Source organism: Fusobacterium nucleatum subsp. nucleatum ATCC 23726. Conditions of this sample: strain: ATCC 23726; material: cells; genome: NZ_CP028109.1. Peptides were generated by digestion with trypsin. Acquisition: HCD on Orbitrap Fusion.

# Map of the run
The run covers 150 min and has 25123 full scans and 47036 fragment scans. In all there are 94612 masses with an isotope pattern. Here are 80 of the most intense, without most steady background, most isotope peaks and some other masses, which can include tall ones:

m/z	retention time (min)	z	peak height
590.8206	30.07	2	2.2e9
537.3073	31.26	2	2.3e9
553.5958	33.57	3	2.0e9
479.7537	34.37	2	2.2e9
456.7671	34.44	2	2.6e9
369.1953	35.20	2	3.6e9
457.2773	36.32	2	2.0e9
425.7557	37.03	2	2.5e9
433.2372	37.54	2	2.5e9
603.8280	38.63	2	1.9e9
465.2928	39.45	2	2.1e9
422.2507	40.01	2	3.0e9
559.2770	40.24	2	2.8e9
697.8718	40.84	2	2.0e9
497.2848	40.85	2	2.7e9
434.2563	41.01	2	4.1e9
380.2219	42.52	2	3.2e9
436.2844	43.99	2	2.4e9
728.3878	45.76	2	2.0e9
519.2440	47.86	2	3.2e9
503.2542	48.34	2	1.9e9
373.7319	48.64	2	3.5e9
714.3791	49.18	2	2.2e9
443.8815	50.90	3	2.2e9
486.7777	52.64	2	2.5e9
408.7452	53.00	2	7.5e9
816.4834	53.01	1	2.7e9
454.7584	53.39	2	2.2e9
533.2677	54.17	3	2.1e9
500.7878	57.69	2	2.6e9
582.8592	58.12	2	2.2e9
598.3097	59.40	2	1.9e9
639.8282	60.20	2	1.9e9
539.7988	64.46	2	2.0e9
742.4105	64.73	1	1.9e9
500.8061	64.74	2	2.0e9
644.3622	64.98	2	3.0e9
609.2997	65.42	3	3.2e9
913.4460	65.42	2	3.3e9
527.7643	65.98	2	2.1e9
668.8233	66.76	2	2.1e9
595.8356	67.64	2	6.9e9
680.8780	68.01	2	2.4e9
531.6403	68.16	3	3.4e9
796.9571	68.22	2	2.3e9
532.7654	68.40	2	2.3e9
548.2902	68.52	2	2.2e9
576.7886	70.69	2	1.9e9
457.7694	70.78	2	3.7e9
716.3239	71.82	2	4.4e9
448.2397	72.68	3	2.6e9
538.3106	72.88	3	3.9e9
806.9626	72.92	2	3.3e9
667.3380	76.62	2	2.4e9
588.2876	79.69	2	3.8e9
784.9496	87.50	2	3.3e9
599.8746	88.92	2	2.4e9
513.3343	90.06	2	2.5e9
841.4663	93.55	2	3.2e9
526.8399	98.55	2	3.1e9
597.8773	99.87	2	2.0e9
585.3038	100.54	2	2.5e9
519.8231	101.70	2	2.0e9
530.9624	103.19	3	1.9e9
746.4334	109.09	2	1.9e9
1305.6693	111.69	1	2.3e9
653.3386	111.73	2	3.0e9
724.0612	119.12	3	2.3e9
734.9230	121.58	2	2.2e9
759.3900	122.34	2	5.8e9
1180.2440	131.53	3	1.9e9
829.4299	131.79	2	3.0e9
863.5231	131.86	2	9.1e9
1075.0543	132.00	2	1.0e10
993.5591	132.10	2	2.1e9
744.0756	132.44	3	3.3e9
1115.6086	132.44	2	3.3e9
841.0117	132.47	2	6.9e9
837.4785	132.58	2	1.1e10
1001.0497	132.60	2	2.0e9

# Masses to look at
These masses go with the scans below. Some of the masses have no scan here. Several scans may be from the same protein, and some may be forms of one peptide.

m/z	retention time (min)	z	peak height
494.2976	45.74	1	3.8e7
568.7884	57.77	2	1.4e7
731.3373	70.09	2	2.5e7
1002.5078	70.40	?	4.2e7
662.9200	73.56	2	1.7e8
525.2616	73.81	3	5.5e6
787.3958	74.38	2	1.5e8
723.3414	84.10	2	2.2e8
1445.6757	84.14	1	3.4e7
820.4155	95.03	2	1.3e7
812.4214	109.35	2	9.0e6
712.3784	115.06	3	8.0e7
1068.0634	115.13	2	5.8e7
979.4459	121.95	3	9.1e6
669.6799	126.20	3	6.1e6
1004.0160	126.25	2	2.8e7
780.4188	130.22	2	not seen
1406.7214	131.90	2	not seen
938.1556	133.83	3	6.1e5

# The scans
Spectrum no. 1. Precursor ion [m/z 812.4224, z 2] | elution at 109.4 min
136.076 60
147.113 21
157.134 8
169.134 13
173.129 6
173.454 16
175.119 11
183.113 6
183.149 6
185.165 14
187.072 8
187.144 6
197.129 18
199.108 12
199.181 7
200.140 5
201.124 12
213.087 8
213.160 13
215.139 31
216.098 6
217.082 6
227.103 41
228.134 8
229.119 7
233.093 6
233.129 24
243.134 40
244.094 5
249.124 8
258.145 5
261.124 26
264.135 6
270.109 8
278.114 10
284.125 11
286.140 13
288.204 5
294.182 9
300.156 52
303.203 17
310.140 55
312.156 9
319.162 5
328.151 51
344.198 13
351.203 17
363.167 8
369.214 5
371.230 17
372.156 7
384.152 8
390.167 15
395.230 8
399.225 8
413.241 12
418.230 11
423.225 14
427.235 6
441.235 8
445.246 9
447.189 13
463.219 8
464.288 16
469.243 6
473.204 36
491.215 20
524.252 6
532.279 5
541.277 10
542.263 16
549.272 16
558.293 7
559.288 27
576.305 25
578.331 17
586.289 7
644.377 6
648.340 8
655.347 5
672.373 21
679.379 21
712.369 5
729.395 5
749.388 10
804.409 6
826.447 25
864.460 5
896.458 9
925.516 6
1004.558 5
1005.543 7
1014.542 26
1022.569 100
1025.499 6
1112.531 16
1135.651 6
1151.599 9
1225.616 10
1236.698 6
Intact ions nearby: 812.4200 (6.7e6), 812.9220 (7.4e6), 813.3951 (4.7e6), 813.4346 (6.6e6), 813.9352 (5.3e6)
Putative IDs:
1) IEGVLSEFTVMDGVK: 0.99
Source protein: DNA-directed RNA polymerase subunit alpha (rpoA, Q8RE44)
Annotated peaks: 147.113 [y1], 215.139 [a2], 243.134 [b2], 300.156 [b3], 303.203 [y3], 371.230 [a4], 399.225 [b4], 418.230 [y4], 549.272 [y5], 648.340 [y6], 749.388 [y7], 896.458 [y8], 1025.499 [y9], 1112.531 [y10], 1225.616 [y11]

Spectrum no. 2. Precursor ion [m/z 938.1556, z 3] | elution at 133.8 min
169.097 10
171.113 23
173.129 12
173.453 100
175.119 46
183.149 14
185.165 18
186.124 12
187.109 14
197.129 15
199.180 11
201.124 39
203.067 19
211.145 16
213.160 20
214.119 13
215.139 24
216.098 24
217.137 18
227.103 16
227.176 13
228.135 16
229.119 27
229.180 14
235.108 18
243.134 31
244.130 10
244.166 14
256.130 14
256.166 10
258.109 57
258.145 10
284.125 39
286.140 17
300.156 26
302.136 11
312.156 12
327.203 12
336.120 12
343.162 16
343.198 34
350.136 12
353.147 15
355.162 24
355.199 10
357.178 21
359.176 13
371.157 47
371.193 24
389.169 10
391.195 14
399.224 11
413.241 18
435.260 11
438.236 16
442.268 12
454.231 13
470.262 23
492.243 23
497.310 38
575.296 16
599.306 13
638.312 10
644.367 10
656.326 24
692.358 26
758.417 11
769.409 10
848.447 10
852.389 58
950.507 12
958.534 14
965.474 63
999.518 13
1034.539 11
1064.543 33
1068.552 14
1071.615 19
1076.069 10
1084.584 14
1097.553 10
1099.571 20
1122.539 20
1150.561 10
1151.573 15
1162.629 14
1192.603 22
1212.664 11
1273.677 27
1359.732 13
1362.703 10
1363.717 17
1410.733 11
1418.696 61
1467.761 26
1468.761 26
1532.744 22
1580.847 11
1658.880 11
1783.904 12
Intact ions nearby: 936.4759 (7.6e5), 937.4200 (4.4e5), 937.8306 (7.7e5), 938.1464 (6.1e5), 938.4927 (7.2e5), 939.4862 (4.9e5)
Putative IDs:
1) AADIVADIGLEIVNPEQVIC[Carbamidomethyl]TVTTDR: 0.99
Source protein: DNA-directed RNA polymerase subunit alpha (rpoA, Q8RE44)
Annotated peaks: 175.119 [y1], 258.109 [b3], 286.140 [int VAD], 300.156 [int ADI], 327.203 [int IVN], 343.198 [a4], 355.162 [int PEQ], 357.178 [int EQV], 371.193 [b4], 391.195 [y3], 399.224 [int ADIV], 413.241 [int IGLE], 442.268 [a5], 454.231 [int PEQV], 470.262 [b5], 492.243 [y4], 638.312 [b7-H2O], 656.326 [b7], 692.358 [y6], 769.409 [b8], 852.389 [y7], 965.474 [y8], 1064.543 [y9], 1068.552 [b11], 1192.603 [y10], 1362.703 [y25-NH3^2], 1418.696 [y12], 1532.744 [y13]

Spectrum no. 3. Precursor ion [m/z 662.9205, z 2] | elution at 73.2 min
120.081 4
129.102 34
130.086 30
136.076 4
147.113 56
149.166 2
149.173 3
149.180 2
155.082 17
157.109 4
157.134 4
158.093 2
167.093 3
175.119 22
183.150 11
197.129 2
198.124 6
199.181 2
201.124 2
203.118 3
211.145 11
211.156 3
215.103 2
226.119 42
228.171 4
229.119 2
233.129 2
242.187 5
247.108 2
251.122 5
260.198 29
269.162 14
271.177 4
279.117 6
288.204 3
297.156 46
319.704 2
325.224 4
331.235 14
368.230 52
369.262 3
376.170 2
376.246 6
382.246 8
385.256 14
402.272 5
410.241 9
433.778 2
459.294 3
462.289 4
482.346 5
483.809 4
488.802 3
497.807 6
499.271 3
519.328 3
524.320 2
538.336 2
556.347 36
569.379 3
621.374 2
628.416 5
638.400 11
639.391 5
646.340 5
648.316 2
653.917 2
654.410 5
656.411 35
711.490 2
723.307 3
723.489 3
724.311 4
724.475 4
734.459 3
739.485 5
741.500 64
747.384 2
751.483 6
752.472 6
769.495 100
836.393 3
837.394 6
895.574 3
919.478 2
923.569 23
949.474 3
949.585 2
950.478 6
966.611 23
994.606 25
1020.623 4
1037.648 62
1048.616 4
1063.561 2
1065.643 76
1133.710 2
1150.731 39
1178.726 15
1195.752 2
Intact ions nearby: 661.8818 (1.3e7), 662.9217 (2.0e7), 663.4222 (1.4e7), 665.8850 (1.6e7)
Putative IDs:
1) RVLLSSIPGAAIK: 0.99
Source protein: DNA-directed RNA polymerase subunit alpha (rpoA, Q8RE44)
Annotated peaks: 129.102 [y1-H2O], 130.086 [y1-NH3], 147.113 [y1], 155.082 [int PG], 183.150 [int IP-CO], 201.124 [int LS], 211.145 [int IP], 226.119 [int PGA], 242.187 [y2-H2O], 260.198 [y2], 297.156 [int PGAA], 319.704 [b6-H2O^2], 331.235 [y3], 369.262 [b3], 376.246 [b7-H2O^2], 385.256 [b7^2], 402.272 [y4], 410.241 [int PGAAI], 433.778 [b8^2], 459.294 [y5], 462.289 [b9^2], 482.346 [b4], 488.802 [b10-H2O^2], 497.807 [b10^2], 524.320 [b11-H2O^2], 556.347 [y6], 569.379 [b5], 628.416 [a6], 638.400 [b6-H2O], 653.917 [precursor-H2O^2], 654.410 [precursor-NH3^2], 656.411 [b6], 741.500 [a7], 751.483 [b7-H2O], 752.472 [b7-NH3], 769.495 [b7], 895.574 [a9], 923.569 [b9], 966.611 [a10], 994.606 [b10], 1037.648 [a11], 1048.616 [b11-NH3], 1065.643 [b11], 1150.731 [y12-H2O], 1178.726 [b12]

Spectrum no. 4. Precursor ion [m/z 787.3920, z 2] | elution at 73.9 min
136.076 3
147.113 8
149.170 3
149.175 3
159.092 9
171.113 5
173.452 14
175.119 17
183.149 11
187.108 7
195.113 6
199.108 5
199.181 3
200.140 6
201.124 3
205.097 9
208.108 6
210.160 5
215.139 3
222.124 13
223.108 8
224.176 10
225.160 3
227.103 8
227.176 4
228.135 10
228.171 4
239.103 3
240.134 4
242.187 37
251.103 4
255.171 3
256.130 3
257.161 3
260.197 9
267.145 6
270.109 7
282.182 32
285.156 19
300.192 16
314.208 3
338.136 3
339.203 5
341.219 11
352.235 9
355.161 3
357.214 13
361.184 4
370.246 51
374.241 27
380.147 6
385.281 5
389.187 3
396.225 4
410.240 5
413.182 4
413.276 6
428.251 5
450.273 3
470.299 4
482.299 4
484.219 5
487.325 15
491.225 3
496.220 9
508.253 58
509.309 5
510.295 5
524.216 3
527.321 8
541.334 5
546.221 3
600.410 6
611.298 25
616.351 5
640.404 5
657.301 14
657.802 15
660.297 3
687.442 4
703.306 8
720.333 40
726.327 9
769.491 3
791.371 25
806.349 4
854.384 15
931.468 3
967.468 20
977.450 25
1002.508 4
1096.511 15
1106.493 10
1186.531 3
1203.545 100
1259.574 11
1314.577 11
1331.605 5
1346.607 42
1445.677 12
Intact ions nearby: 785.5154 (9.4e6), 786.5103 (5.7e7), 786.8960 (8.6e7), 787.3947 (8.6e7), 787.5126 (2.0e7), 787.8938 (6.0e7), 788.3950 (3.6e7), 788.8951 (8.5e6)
Putative IDs:
1) KVSYEIQDTMFGR: 0.99
Source protein: DNA-directed RNA polymerase subunit alpha (rpoA, Q8RE44)
Annotated peaks: 136.076 [imm(Y)], 175.119 [y1], 210.160 [b2-H2O], 228.171 [b2], 611.298 [y5], 726.327 [y6], 854.384 [y7], 967.468 [y8], 1096.511 [y9], 1259.574 [y10], 1346.607 [y11], 1445.677 [y12]
Looks chimeric with: LKQPEWAPDFGER, charge 2, m/z 786.90; its peaks: 242.187 [b2], 361.184 [y3], 370.246 [b3], 508.253 [y4], 720.333 [y6], 791.371 [y7], 977.450 [y8], 1106.493 [y9], 1203.545 [y10], 1331.605 [y11]

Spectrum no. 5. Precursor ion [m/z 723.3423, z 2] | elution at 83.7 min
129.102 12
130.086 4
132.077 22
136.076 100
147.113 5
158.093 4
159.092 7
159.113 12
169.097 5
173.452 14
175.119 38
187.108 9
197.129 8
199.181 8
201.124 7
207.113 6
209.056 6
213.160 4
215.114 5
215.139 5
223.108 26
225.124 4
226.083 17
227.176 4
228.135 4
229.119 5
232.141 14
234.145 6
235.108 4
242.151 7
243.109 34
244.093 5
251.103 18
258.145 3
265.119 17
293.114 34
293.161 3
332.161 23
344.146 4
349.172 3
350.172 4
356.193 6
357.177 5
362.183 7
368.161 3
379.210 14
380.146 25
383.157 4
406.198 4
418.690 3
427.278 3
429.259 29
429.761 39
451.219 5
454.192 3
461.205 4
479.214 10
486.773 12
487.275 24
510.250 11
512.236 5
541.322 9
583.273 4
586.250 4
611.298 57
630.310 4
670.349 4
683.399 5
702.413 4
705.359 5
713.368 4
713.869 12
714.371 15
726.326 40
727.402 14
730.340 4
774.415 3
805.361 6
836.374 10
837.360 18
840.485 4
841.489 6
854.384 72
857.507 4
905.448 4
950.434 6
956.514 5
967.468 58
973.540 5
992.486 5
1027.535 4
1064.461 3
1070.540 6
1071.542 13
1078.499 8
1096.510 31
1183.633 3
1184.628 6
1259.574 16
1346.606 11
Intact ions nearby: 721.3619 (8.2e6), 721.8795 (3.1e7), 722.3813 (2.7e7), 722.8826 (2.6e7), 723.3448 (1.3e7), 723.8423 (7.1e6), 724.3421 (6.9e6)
Against scan 4, this peptide measures about 128.10 Da lighter. The peaks in common include that scan's y1, y5, y6, y7, y8, y9, y10 and y11.
Putative IDs:
1) VSYEIQDTMFGR: 0.99
Source protein: DNA-directed RNA polymerase subunit alpha (rpoA, Q8RE44)
Annotated peaks: 136.076 [imm(Y)], 158.093 [y1-NH3], 159.113 [a2], 169.097 [b2-H2O], 175.119 [y1], 187.108 [b2], 215.114 [y2-NH3], 223.108 [int SY-CO], 232.141 [y2], 242.151 [int IQ], 244.093 [int QD], 251.103 [int SY], 265.119 [int YE-CO], 293.114 [int YE], 332.161 [b3-H2O], 350.172 [b3], 357.177 [int IQD], 362.183 [y3-NH3], 379.210 [y3], 380.146 [int SYE], 406.198 [int YEI], 418.690 [y7-H2O^2], 451.219 [a4], 461.205 [b4-H2O], 479.214 [b4], 510.250 [y4], 611.298 [y5], 726.326 [y6], 836.374 [y7-H2O], 837.360 [y7-NH3], 854.384 [y7], 950.434 [y8-NH3], 967.468 [y8], 1078.499 [y9-H2O], 1096.510 [y9], 1259.574 [y10], 1346.606 [y11]

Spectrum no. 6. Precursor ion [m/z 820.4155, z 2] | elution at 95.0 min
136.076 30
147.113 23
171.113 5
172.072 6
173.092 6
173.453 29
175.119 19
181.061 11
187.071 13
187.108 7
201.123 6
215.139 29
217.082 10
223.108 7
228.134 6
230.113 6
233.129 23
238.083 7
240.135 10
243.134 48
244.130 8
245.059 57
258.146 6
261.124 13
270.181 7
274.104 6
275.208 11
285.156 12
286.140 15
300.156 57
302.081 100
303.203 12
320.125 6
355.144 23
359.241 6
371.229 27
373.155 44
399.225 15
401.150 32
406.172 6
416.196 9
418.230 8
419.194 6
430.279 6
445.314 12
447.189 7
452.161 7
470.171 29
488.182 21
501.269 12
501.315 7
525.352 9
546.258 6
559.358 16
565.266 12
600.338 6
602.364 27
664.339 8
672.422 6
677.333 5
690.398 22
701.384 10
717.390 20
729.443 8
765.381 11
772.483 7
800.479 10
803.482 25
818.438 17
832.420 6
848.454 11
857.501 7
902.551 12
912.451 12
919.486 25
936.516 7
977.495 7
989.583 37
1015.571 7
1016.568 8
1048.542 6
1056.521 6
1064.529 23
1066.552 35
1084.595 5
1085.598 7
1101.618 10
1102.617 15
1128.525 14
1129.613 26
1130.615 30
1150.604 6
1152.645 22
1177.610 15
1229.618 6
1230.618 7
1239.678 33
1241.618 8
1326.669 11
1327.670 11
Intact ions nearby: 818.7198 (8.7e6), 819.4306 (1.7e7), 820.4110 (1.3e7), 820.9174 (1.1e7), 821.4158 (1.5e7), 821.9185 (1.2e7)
Compared with scan 1, the neutral mass is about 15.99 Da heavier. The peaks in common include scan 1's b2, b3, b4, y1, y3 and y4. Moved by the same mass: that scan's y5 to 565.266, y6 to 664.339, y7 to 765.381, y8 to 912.451, y10 to 1128.525.
Putative IDs:
1) IEGVLSEFTVM[Oxidation]DGVK: 0.99
Source protein: DNA-directed RNA polymerase subunit alpha (rpoA, Q8RE44)
Annotated peaks: 147.113 [y1], 215.139 [a2], 243.134 [b2], 300.156 [b3], 303.203 [y3], 371.229 [a4], 399.225 [b4], 418.230 [y4], 501.269 [y5-CH4SO], 565.266 [y5], 600.338 [y6-CH4SO], 664.339 [y6], 701.384 [y7-CH4SO], 765.381 [y7], 848.454 [y8-CH4SO], 912.451 [y8], 977.495 [y9-CH4SO], 1064.529 [y10-CH4SO], 1128.525 [y10], 1177.610 [y11-CH4SO], 1241.618 [y11]
Looks chimeric with: GRVVIFGAGTGNPYFTTDTAAALR, charge 3, m/z 819.10; its peaks: 175.119 [y1], 359.241 [y3], 430.279 [y4], 501.315 [y5], 525.352 [b5], 602.364 [y6], 672.422 [b6], 717.390 [y7], 729.443 [b7], 800.479 [b8], 818.438 [y8], 857.501 [b9], 919.486 [y9], 1015.571 [b11], 1066.552 [y10], 1129.613 [b12], 1229.618 [y11], 1326.669 [y12]

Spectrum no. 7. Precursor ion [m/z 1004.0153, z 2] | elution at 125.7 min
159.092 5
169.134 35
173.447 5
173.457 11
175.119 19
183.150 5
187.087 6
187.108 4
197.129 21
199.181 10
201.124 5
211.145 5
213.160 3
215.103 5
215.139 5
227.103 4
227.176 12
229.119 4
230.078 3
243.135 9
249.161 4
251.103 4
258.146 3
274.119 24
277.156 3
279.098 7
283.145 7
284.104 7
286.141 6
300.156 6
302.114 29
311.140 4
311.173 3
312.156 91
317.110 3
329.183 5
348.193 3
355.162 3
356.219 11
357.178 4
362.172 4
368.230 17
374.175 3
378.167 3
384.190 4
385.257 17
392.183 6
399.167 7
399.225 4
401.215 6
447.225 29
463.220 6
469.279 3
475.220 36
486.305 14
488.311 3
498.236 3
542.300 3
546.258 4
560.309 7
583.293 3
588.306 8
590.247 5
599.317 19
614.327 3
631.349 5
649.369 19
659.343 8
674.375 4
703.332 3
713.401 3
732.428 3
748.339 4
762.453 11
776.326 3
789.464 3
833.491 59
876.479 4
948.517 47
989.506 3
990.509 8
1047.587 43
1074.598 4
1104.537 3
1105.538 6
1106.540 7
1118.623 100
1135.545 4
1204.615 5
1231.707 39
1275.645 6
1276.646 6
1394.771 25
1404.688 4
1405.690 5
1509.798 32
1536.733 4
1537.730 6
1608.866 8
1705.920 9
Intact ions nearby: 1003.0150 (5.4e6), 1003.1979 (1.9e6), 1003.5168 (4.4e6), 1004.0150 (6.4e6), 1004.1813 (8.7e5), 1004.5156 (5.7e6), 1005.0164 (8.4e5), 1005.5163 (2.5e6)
Putative IDs:
1) DWPVDYIAVDAIYTPIR: 0.99
Source protein: DNA-directed RNA polymerase subunit alpha (rpoA, Q8RE44)
Annotated peaks: 159.092 [imm(W)], 169.134 [int PV-CO], 175.119 [y1], 183.150 [int PI-CO], 187.108 [int VD-CO], 197.129 [int PV], 211.145 [int PI], 215.103 [int VD], 249.161 [int YI-CO], 251.103 [int DY-CO], 274.119 [a2], 277.156 [int YI], 279.098 [int DY], 284.104 [b2-H2O], 286.141 [int AVD], 300.156 [int DAI], 302.114 [b2], 312.156 [int PVD], 348.193 [int YIA], 357.178 [int AVDA], 362.172 [int YTP], 368.230 [y3-NH3], 378.167 [int VDY], 385.257 [y3], 392.183 [int DYI], 399.167 [b3], 399.225 [int IAVD], 463.220 [int DYIA], 469.279 [y4-NH3], 475.220 [int PVDY], 486.305 [y4], 498.236 [b4], 588.306 [int PVDYI], 649.369 [y5], 659.343 [int PVDYIA], 762.453 [y6], 776.326 [b6], 833.491 [y7], 948.517 [y8], 1047.587 [y9], 1118.623 [y10], 1231.707 [y11], 1394.771 [y12], 1509.798 [y13], 1608.866 [y14], 1705.920 [y15]

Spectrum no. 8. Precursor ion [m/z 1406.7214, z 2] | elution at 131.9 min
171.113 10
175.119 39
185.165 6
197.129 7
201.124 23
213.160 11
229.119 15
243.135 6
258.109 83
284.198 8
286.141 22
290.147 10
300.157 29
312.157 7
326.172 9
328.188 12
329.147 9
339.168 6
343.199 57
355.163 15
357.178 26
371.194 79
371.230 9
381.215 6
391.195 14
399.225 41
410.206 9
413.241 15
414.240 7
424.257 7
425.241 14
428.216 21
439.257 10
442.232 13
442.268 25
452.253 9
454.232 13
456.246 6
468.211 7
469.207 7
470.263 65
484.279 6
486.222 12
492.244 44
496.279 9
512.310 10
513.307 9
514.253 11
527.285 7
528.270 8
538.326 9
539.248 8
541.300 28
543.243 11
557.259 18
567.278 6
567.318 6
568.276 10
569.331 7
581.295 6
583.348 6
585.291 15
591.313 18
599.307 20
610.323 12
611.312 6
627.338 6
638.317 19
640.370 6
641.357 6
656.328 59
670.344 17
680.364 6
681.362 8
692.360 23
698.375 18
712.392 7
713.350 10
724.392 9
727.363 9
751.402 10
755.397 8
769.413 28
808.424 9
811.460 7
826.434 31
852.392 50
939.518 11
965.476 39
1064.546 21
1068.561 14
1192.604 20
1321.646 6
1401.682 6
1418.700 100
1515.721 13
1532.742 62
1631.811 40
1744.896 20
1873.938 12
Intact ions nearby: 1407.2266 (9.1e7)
The same neutral mass as scan 2, in a different charge state, but 2 min earlier. Recurring here: scan 2's y4, y6, y7, y8, y9, y10, y12 and y13.
Putative IDs:
1) AADIVADIGLEIVNPEQVIC[Carbamidomethyl]TVTTDR: 0.99
Source protein: DNA-directed RNA polymerase subunit alpha (rpoA, Q8RE44)
Annotated peaks: 171.113 [int VA], 175.119 [y1], 185.165 [int IV-CO], 201.124 [int TV], 213.160 [int IV], 229.119 [int DI], 243.135 [int LE], 258.109 [b3], 284.198 [int IVA], 286.141 [int VAD], 290.147 [y2], 300.157 [int ADI], 328.188 [int DIV], 339.168 [int EQV-H2O], 343.199 [a4], 355.163 [int PEQ], 357.178 [int EQV], 371.194 [b4], 391.195 [y3], 399.225 [int ADIV], 413.241 [int IGLE], 424.257 [int IVNP], 442.268 [a5], 452.253 [b5-H2O], 454.232 [int PEQV], 456.246 [int EIVN], 469.207 [int NPEQ], 470.263 [b5], 492.244 [y4], 513.307 [a6], 541.300 [b6], 567.318 [int PEQVI], 591.313 [y5], 638.317 [b7-H2O], 656.328 [b7], 692.360 [y6], 751.402 [b8-H2O], 769.413 [b8], 808.424 [b9-H2O], 826.434 [b9], 852.392 [y7], 939.518 [b10], 965.476 [y8], 1064.546 [y9], 1068.561 [b11], 1192.604 [y10], 1321.646 [y11], 1401.682 [y12-NH3], 1418.700 [y12], 1515.721 [y13-NH3], 1532.742 [y13], 1631.811 [y14], 1744.896 [y15], 1873.938 [y16]

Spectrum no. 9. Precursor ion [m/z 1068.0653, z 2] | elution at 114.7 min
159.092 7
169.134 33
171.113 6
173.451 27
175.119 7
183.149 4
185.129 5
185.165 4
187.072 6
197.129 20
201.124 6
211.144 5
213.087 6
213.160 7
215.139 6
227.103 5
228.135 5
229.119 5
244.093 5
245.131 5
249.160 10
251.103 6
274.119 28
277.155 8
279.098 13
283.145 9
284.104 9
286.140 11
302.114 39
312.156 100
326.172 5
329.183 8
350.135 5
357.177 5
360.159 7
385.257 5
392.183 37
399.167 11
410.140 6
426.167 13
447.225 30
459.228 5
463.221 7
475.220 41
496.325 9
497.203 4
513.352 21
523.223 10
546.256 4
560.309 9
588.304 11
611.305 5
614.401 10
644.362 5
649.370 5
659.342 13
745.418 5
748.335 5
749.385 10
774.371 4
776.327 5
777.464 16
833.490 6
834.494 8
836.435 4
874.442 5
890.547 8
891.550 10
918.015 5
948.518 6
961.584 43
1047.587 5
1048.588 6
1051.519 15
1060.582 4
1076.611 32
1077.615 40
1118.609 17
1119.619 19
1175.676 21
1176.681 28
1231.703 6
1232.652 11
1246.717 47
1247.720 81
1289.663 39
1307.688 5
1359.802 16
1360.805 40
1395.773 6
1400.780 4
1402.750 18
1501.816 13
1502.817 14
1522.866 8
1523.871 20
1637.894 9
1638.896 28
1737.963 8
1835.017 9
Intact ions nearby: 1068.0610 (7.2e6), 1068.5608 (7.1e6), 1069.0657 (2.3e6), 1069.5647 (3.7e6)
Compared with scan 7, this peptide measures about 128.10 Da heavier. The peaks in common include scan 7's b2, b3 and b6. Shifted by that mass: scan 7's y3 to 513.352 (y4 here), y4 to 614.401 (y5 here), y5 to 777.464 (y6 here), y6 to 890.547 (y7 here), y7 to 961.584 (y8 here).
Putative IDs:
1) DWPVDYIAVDAIYTPIRK: 0.99
Source protein: DNA-directed RNA polymerase subunit alpha (rpoA, Q8RE44)
Annotated peaks: 159.092 [imm(W)], 274.119 [a2], 284.104 [b2-H2O], 286.140 [int AVD], 302.114 [b2], 312.156 [int PVD], 357.177 [int AVDA], 392.183 [int DYI], 399.167 [b3], 463.221 [int DYIA], 475.220 [int PVDY], 496.325 [y4-NH3], 513.352 [y4], 588.304 [int PVDYI], 614.401 [y5], 659.342 [int PVDYIA], 748.335 [a6], 776.327 [b6], 777.464 [y6], 890.547 [y7], 961.584 [y8], 1076.611 [y9], 1077.615 [y9 isotope], 1175.676 [y10], 1176.681 [y10 isotope], 1246.717 [y11], 1359.802 [y12], 1522.866 [y13], 1637.894 [y14]

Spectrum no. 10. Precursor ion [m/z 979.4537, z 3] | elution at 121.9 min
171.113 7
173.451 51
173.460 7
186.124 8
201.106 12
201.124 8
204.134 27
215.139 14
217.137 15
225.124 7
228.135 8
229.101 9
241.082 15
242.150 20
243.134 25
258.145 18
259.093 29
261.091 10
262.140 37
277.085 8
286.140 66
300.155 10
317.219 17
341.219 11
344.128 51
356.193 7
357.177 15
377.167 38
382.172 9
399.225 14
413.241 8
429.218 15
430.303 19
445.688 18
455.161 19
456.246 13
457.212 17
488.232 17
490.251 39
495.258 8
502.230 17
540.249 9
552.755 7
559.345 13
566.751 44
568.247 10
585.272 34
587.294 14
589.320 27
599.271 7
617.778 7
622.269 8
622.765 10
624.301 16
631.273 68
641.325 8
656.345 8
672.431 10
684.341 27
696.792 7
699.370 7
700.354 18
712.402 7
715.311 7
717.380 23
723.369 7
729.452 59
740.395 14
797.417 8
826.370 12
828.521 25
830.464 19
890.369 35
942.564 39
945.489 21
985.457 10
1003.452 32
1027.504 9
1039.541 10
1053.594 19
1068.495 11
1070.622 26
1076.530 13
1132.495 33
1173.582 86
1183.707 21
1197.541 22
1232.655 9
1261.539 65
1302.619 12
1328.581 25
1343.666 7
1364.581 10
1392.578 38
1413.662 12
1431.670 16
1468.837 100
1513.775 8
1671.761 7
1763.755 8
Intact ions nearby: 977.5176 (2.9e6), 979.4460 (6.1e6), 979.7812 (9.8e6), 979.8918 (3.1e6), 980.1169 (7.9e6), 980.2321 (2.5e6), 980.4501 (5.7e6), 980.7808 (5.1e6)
Putative IDs:
1) M[Oxidation]ENLRDDIEEMIEEPMDIQVIDDK: 0.90
Source protein: DNA-directed RNA polymerase subunit alpha (rpoA, Q8RE44)
Annotated peaks: 262.140 [y2], 277.085 [b2], 341.219 [int IQV], 344.128 [int PMD], 357.177 [int ENL], 377.167 [y3], 445.688 [b7^2], 456.246 [int DIQV], 457.212 [int PMDI], 490.251 [y4], 502.230 [b8^2], 566.751 [b9^2], 585.272 [int PMDIQ], 587.294 [y10^2], 589.320 [y5], 622.269 [b10-H2O^2], 622.765 [b10-NH3^2], 631.273 [b10^2], 684.341 [int PMDIQV], 696.792 [b11^2], 699.370 [y6-H2O], 700.354 [y6-NH3], 717.380 [y6], 826.370 [b7-CH4SO], 830.464 [y7], 890.369 [b7], 945.489 [y8], 1003.452 [b8], 1068.495 [b9-CH4SO], 1076.530 [y9], 1132.495 [b9], 1173.582 [y10], 1197.541 [b10-CH4SO], 1261.539 [b10], 1302.619 [y11], 1328.581 [b11-CH4SO], 1364.581 [a11], 1392.578 [b11], 1413.662 [y12-H2O], 1431.670 [y12], 1763.755 [b14]

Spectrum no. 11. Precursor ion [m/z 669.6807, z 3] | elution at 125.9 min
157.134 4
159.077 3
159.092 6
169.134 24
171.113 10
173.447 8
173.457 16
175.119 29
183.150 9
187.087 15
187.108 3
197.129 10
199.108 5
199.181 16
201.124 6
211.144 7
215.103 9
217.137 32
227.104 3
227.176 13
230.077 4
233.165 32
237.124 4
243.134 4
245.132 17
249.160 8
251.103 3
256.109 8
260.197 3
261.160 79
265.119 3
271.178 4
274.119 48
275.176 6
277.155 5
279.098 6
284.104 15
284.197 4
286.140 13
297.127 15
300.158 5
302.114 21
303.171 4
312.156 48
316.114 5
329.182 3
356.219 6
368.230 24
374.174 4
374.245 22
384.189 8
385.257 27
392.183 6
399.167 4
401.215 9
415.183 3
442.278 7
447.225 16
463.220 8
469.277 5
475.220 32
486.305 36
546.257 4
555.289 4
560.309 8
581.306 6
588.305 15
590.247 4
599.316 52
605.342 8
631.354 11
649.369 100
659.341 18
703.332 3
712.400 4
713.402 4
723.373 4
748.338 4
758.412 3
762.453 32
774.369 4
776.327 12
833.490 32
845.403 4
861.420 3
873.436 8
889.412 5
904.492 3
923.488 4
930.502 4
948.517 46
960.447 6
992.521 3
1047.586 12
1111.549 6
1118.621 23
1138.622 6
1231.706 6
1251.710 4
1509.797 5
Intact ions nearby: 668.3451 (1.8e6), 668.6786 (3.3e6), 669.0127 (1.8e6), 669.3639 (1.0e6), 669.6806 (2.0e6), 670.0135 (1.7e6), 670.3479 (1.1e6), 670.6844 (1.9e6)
The same neutral mass as scan 7, at another charge and at about the same time. Recurring here: scan 7's y5, y6, y7, y8, y9, y10, y11 and y13.
Putative IDs:
1) DWPVDYIAVDAIYTPIR: 0.99
Source protein: DNA-directed RNA polymerase subunit alpha (rpoA, Q8RE44)
Annotated peaks: 159.092 [imm(W)], 175.119 [y1], 271.178 [y2-NH3], 274.119 [a2], 284.104 [b2-H2O], 284.197 [int IAV], 286.140 [int AVD], 300.158 [int DAI], 302.114 [b2], 312.156 [int PVD], 368.230 [y3-NH3], 385.257 [y3], 392.183 [int DYI], 399.167 [b3], 463.220 [int DYIA], 469.277 [y4-NH3], 475.220 [int PVDY], 486.305 [y4], 588.305 [int PVDYI], 631.354 [y5-H2O], 649.369 [y5], 659.341 [int PVDYIA], 762.453 [y6], 776.327 [b6], 833.490 [y7], 861.420 [a7], 889.412 [b7], 930.502 [y8-H2O], 948.517 [y8], 960.447 [b8], 1047.586 [y9], 1118.621 [y10], 1231.706 [y11], 1509.797 [y13]

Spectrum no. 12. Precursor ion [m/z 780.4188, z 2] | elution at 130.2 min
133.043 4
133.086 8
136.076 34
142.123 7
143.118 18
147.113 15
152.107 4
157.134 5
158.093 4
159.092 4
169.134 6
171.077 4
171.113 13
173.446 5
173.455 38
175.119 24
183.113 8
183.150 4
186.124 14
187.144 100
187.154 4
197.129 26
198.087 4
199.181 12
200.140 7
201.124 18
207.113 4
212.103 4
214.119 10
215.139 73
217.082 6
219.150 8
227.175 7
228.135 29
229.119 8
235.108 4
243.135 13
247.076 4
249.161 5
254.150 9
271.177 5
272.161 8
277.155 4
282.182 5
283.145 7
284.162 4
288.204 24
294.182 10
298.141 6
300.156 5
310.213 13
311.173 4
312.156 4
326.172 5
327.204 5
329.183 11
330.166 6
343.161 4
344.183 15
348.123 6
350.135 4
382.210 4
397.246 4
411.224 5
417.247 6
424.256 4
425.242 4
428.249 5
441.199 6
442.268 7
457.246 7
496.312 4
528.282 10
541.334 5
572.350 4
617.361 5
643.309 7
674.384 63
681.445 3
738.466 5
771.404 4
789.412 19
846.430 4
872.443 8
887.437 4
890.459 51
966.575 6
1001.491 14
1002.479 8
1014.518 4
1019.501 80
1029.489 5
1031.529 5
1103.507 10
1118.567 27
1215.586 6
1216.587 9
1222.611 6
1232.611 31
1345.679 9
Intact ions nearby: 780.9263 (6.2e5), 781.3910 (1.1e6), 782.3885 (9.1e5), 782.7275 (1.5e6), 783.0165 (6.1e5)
Putative IDs:
1) LTLNVETDGSIEIR: 0.99
Source protein: DNA-directed RNA polymerase subunit alpha (rpoA, Q8RE44)
Annotated peaks: 158.093 [y1-NH3], 175.119 [y1], 183.113 [int SI-H2O], 186.124 [int NV-CO], 187.144 [a2], 197.129 [b2-H2O], 200.140 [int LN-CO], 201.124 [int SI], 214.119 [int NV], 215.139 [b2], 217.082 [int TD], 228.135 [int LN], 229.119 [int VE], 243.135 [int IE], 271.177 [y2-NH3], 288.204 [y2], 310.213 [b3-H2O], 311.173 [int TLN-H2O], 312.156 [int VET-H2O], 327.204 [int LNV], 329.183 [int TLN], 330.166 [int VET], 343.161 [int NVE], 417.247 [y3], 424.256 [b4-H2O], 425.242 [b4-NH3], 428.249 [int TLNV], 442.268 [b4], 541.334 [b5], 617.361 [y5], 674.384 [y6], 789.412 [y7], 872.443 [y8-H2O], 890.459 [y8], 1001.491 [y9-H2O], 1002.479 [y9-NH3], 1019.501 [y9], 1118.567 [y10], 1215.586 [y11-NH3], 1216.587 [y11-NH3 isotope], 1232.611 [y11]

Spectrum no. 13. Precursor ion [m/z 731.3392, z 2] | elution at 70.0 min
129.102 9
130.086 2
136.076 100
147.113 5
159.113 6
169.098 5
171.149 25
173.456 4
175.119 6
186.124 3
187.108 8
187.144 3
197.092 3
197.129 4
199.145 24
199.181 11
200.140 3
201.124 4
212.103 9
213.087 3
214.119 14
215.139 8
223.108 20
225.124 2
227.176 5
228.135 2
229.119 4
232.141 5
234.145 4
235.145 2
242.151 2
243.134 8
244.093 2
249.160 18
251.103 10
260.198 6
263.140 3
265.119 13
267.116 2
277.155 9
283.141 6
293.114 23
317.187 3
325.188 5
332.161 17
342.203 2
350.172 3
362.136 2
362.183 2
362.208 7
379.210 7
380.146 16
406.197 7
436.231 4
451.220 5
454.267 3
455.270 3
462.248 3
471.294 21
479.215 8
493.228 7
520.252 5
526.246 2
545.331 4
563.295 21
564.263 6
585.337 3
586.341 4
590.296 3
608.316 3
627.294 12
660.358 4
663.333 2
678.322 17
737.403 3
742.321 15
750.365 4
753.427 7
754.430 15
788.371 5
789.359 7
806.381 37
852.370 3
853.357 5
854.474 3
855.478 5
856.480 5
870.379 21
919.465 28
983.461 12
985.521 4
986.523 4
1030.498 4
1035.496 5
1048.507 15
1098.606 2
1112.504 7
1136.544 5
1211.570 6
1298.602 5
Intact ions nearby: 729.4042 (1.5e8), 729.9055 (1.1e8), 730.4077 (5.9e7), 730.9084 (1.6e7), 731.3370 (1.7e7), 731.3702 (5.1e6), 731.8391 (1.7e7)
Against scan 5, this peptide measures about 15.99 Da heavier. Shared peaks include scan 5's b2, b3, b4, y1, y2 and y3. Shifted by that mass: scan 5's y4 to 526.246, y5 to 627.294, y6 to 742.321, y7 to 870.379, y8 to 983.461.
Putative IDs:
1) VSYEIQDTM[Oxidation]FGR: 0.99
Source protein: DNA-directed RNA polymerase subunit alpha (rpoA, Q8RE44)
Annotated peaks: 136.076 [imm(Y)], 159.113 [a2], 169.098 [b2-H2O], 175.119 [y1], 187.108 [b2], 232.141 [y2], 332.161 [b3-H2O], 350.172 [b3], 362.136 [int SYE-H2O], 362.183 [y3-NH3], 379.210 [y3], 380.146 [int SYE], 451.220 [a4], 462.248 [y4-CH4SO], 479.215 [b4], 526.246 [y4], 563.295 [y5-CH4SO], 627.294 [y5], 678.322 [y6-CH4SO], 742.321 [y6], 806.381 [y7-CH4SO], 852.370 [y7-H2O], 853.357 [y7-NH3], 870.379 [y7], 919.465 [y8-CH4SO], 983.461 [y8], 1048.507 [y9-CH4SO], 1112.504 [y9], 1211.570 [y10-CH4SO], 1298.602 [y11-CH4SO]
Looks chimeric with: VNLTGDLSVASGDSK, charge 2, m/z 731.87; its peaks: 147.113 [y1], 214.119 [b2], 234.145 [y2], 406.197 [y4], 493.228 [y5], 564.263 [y6], 663.333 [y7], 750.365 [y8], 1035.496 [y11], 1136.544 [y12]

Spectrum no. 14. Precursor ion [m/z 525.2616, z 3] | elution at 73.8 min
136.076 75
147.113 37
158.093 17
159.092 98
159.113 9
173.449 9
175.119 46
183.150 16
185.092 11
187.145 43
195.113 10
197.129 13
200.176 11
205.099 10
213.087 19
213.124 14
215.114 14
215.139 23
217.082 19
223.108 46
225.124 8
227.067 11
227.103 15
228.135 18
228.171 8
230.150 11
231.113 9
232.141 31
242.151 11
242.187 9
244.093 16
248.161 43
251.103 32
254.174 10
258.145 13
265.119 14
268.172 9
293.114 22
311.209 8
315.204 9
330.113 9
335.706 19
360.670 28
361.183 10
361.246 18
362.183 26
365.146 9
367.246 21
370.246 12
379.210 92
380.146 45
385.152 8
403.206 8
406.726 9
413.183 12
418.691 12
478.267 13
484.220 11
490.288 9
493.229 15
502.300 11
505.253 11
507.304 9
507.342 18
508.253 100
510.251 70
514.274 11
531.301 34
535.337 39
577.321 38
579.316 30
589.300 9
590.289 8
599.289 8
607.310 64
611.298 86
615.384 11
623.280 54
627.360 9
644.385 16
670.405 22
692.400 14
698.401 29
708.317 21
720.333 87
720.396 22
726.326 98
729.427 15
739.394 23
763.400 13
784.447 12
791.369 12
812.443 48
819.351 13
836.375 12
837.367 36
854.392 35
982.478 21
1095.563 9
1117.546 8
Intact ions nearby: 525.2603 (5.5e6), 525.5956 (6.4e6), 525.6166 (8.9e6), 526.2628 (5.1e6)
Same neutral mass as scan 4, in a different charge state and at about the same time. Recurring here: scan 4's b2, y1, y5, y6 and y7.
Putative IDs:
1) KVSYEIQDTMFGR: 0.99
Source protein: DNA-directed RNA polymerase subunit alpha (rpoA, Q8RE44)
Annotated peaks: 136.076 [imm(Y)], 158.093 [y1-NH3], 175.119 [y1], 200.176 [a2], 215.114 [y2-NH3], 228.171 [b2], 232.141 [y2], 315.204 [b3], 362.183 [y3-NH3], 379.210 [y3], 380.146 [int SYE], 418.691 [y7-H2O^2], 478.267 [b4], 493.229 [y4-NH3], 510.251 [y4], 579.316 [a5], 589.300 [b5-H2O], 590.289 [b5-NH3], 607.310 [b5], 611.298 [y5], 692.400 [a6], 708.317 [y6-H2O], 720.396 [b6], 726.326 [y6], 836.375 [y7-H2O], 854.392 [y7]
Looks chimeric with: LKQPEWAPDFGER, charge 3, m/z 524.93; its peaks: 242.187 [b2], 361.183 [y3], 370.246 [b3], 508.253 [y4], 623.280 [y5], 720.333 [y6], 791.369 [y7]

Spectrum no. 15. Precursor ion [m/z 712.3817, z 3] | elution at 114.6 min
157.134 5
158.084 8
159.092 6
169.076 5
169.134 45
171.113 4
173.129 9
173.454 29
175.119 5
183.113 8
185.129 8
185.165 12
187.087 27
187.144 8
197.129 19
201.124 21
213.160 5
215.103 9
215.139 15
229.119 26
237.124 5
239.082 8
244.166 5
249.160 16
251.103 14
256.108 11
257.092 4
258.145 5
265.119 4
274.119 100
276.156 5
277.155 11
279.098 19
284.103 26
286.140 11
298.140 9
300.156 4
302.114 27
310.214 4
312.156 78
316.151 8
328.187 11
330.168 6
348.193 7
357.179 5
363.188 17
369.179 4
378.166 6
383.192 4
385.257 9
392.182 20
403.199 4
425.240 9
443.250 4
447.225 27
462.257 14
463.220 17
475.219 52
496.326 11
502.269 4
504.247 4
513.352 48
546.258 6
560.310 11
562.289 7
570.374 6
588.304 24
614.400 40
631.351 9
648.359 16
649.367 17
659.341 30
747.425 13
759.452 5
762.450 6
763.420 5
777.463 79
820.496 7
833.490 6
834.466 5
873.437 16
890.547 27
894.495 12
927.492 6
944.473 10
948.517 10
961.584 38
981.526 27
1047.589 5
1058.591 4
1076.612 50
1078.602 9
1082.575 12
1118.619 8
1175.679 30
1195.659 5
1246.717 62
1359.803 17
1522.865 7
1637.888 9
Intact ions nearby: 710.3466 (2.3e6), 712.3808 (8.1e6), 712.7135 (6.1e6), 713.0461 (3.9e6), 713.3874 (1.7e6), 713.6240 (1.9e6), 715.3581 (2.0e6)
The same neutral mass as scan 9, in a different charge state and at about the same time. Recurring here: scan 9's y7, y8, y9, y10, y11, y12, y13 and y14.
Putative IDs:
1) DWPVDYIAVDAIYTPIRK: 0.90
Source protein: DNA-directed RNA polymerase subunit alpha (rpoA, Q8RE44)
Annotated peaks: 159.092 [imm(W)], 274.119 [a2], 284.103 [b2-H2O], 286.140 [int AVD], 300.156 [int DAI], 302.114 [b2], 312.156 [int PVD], 348.193 [int YIA], 357.179 [int AVDA], 378.166 [int VDY], 392.182 [int DYI], 463.220 [int DYIA], 475.219 [int PVDY], 496.326 [y4-NH3], 513.352 [y4], 588.304 [int PVDYI], 614.400 [y5], 659.341 [int PVDYIA], 759.452 [y6-H2O], 777.463 [y6], 890.547 [y7], 961.584 [y8], 1058.591 [y9-H2O], 1076.612 [y9], 1175.679 [y10], 1246.717 [y11], 1359.803 [y12], 1522.865 [y13], 1637.888 [y14]

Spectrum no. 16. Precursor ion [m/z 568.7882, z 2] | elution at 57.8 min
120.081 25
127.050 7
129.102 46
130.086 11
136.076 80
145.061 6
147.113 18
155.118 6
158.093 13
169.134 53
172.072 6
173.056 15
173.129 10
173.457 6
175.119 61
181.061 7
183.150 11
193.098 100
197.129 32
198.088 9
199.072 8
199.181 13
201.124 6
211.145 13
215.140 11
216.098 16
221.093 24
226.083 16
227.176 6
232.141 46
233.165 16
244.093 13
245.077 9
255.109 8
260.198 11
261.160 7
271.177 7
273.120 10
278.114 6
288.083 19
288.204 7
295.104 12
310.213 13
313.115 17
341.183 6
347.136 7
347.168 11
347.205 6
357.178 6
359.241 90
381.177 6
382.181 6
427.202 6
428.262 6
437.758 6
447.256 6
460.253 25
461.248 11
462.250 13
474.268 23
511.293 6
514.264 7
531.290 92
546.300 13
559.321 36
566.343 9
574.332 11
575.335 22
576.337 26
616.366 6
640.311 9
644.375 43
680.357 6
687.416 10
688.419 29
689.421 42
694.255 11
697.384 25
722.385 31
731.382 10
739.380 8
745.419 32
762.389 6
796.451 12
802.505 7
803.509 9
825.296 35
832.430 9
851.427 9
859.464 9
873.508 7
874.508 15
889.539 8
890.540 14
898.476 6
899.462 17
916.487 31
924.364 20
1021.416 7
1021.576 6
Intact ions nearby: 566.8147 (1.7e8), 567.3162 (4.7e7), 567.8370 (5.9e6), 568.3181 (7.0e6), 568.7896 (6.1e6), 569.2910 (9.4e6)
Putative IDs:
1) GYGNTLGN[Deamidated]ALR: 0.99
Source protein: DNA-directed RNA polymerase subunit alpha (rpoA, Q8RE44)
Annotated peaks: 136.076 [imm(Y)], 158.093 [y1-NH3], 175.119 [y1], 193.098 [a2], 221.093 [b2], 244.093 [int GN[Deamidated]A], 255.109 [int GNT-H2O], 271.177 [y2-NH3], 273.120 [int GNT], 278.114 [b3], 288.204 [y2], 357.178 [int LGN[Deamidated]A], 359.241 [y3], 474.268 [y4], 514.264 [y5-NH3], 531.290 [y5], 644.375 [y6], 745.419 [y7], 859.464 [y8], 898.476 [y9-H2O], 899.462 [y9-NH3], 916.487 [y9]

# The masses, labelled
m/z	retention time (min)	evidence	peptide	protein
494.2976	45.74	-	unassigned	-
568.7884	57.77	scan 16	GYGNTLGN[Deamidated]ALR	rpoA
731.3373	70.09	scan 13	VSYEIQDTM[Oxidation]FGR	rpoA
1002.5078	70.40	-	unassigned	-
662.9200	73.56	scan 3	RVLLSSIPGAAIK	rpoA
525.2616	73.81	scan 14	KVSYEIQDTMFGR	rpoA
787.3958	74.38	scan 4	KVSYEIQDTMFGR	rpoA
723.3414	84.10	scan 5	VSYEIQDTMFGR	rpoA
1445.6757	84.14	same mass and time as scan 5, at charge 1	VSYEIQDTMFGR	rpoA
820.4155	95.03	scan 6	IEGVLSEFTVM[Oxidation]DGVK	rpoA
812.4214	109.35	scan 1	IEGVLSEFTVMDGVK	rpoA
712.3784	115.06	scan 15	DWPVDYIAVDAIYTPIRK	rpoA
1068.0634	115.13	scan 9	DWPVDYIAVDAIYTPIRK	rpoA
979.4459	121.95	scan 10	M[Oxidation]ENLRDDIEEMIEEPMDIQVIDDK	rpoA
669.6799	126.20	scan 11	DWPVDYIAVDAIYTPIR	rpoA
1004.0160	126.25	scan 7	DWPVDYIAVDAIYTPIR	rpoA
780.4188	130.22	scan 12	LTLNVETDGSIEIR	rpoA
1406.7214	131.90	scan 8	AADIVADIGLEIVNPEQVIC[Carbamidomethyl]TVTTDR	rpoA
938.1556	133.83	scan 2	AADIVADIGLEIVNPEQVIC[Carbamidomethyl]TVTTDR	rpoA

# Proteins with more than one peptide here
- Scans 1, 2, 3, 4, 5, 6, 7, 8, 9, 10, 11, 12, 13, 14, 15 and 16: 10 peptides of DNA-directed RNA polymerase subunit alpha (rpoA, Q8RE44). These scans cover residues 33-56, 60-74, 111-136, 160-189, 196-209 and 233-256 of its 326 residues.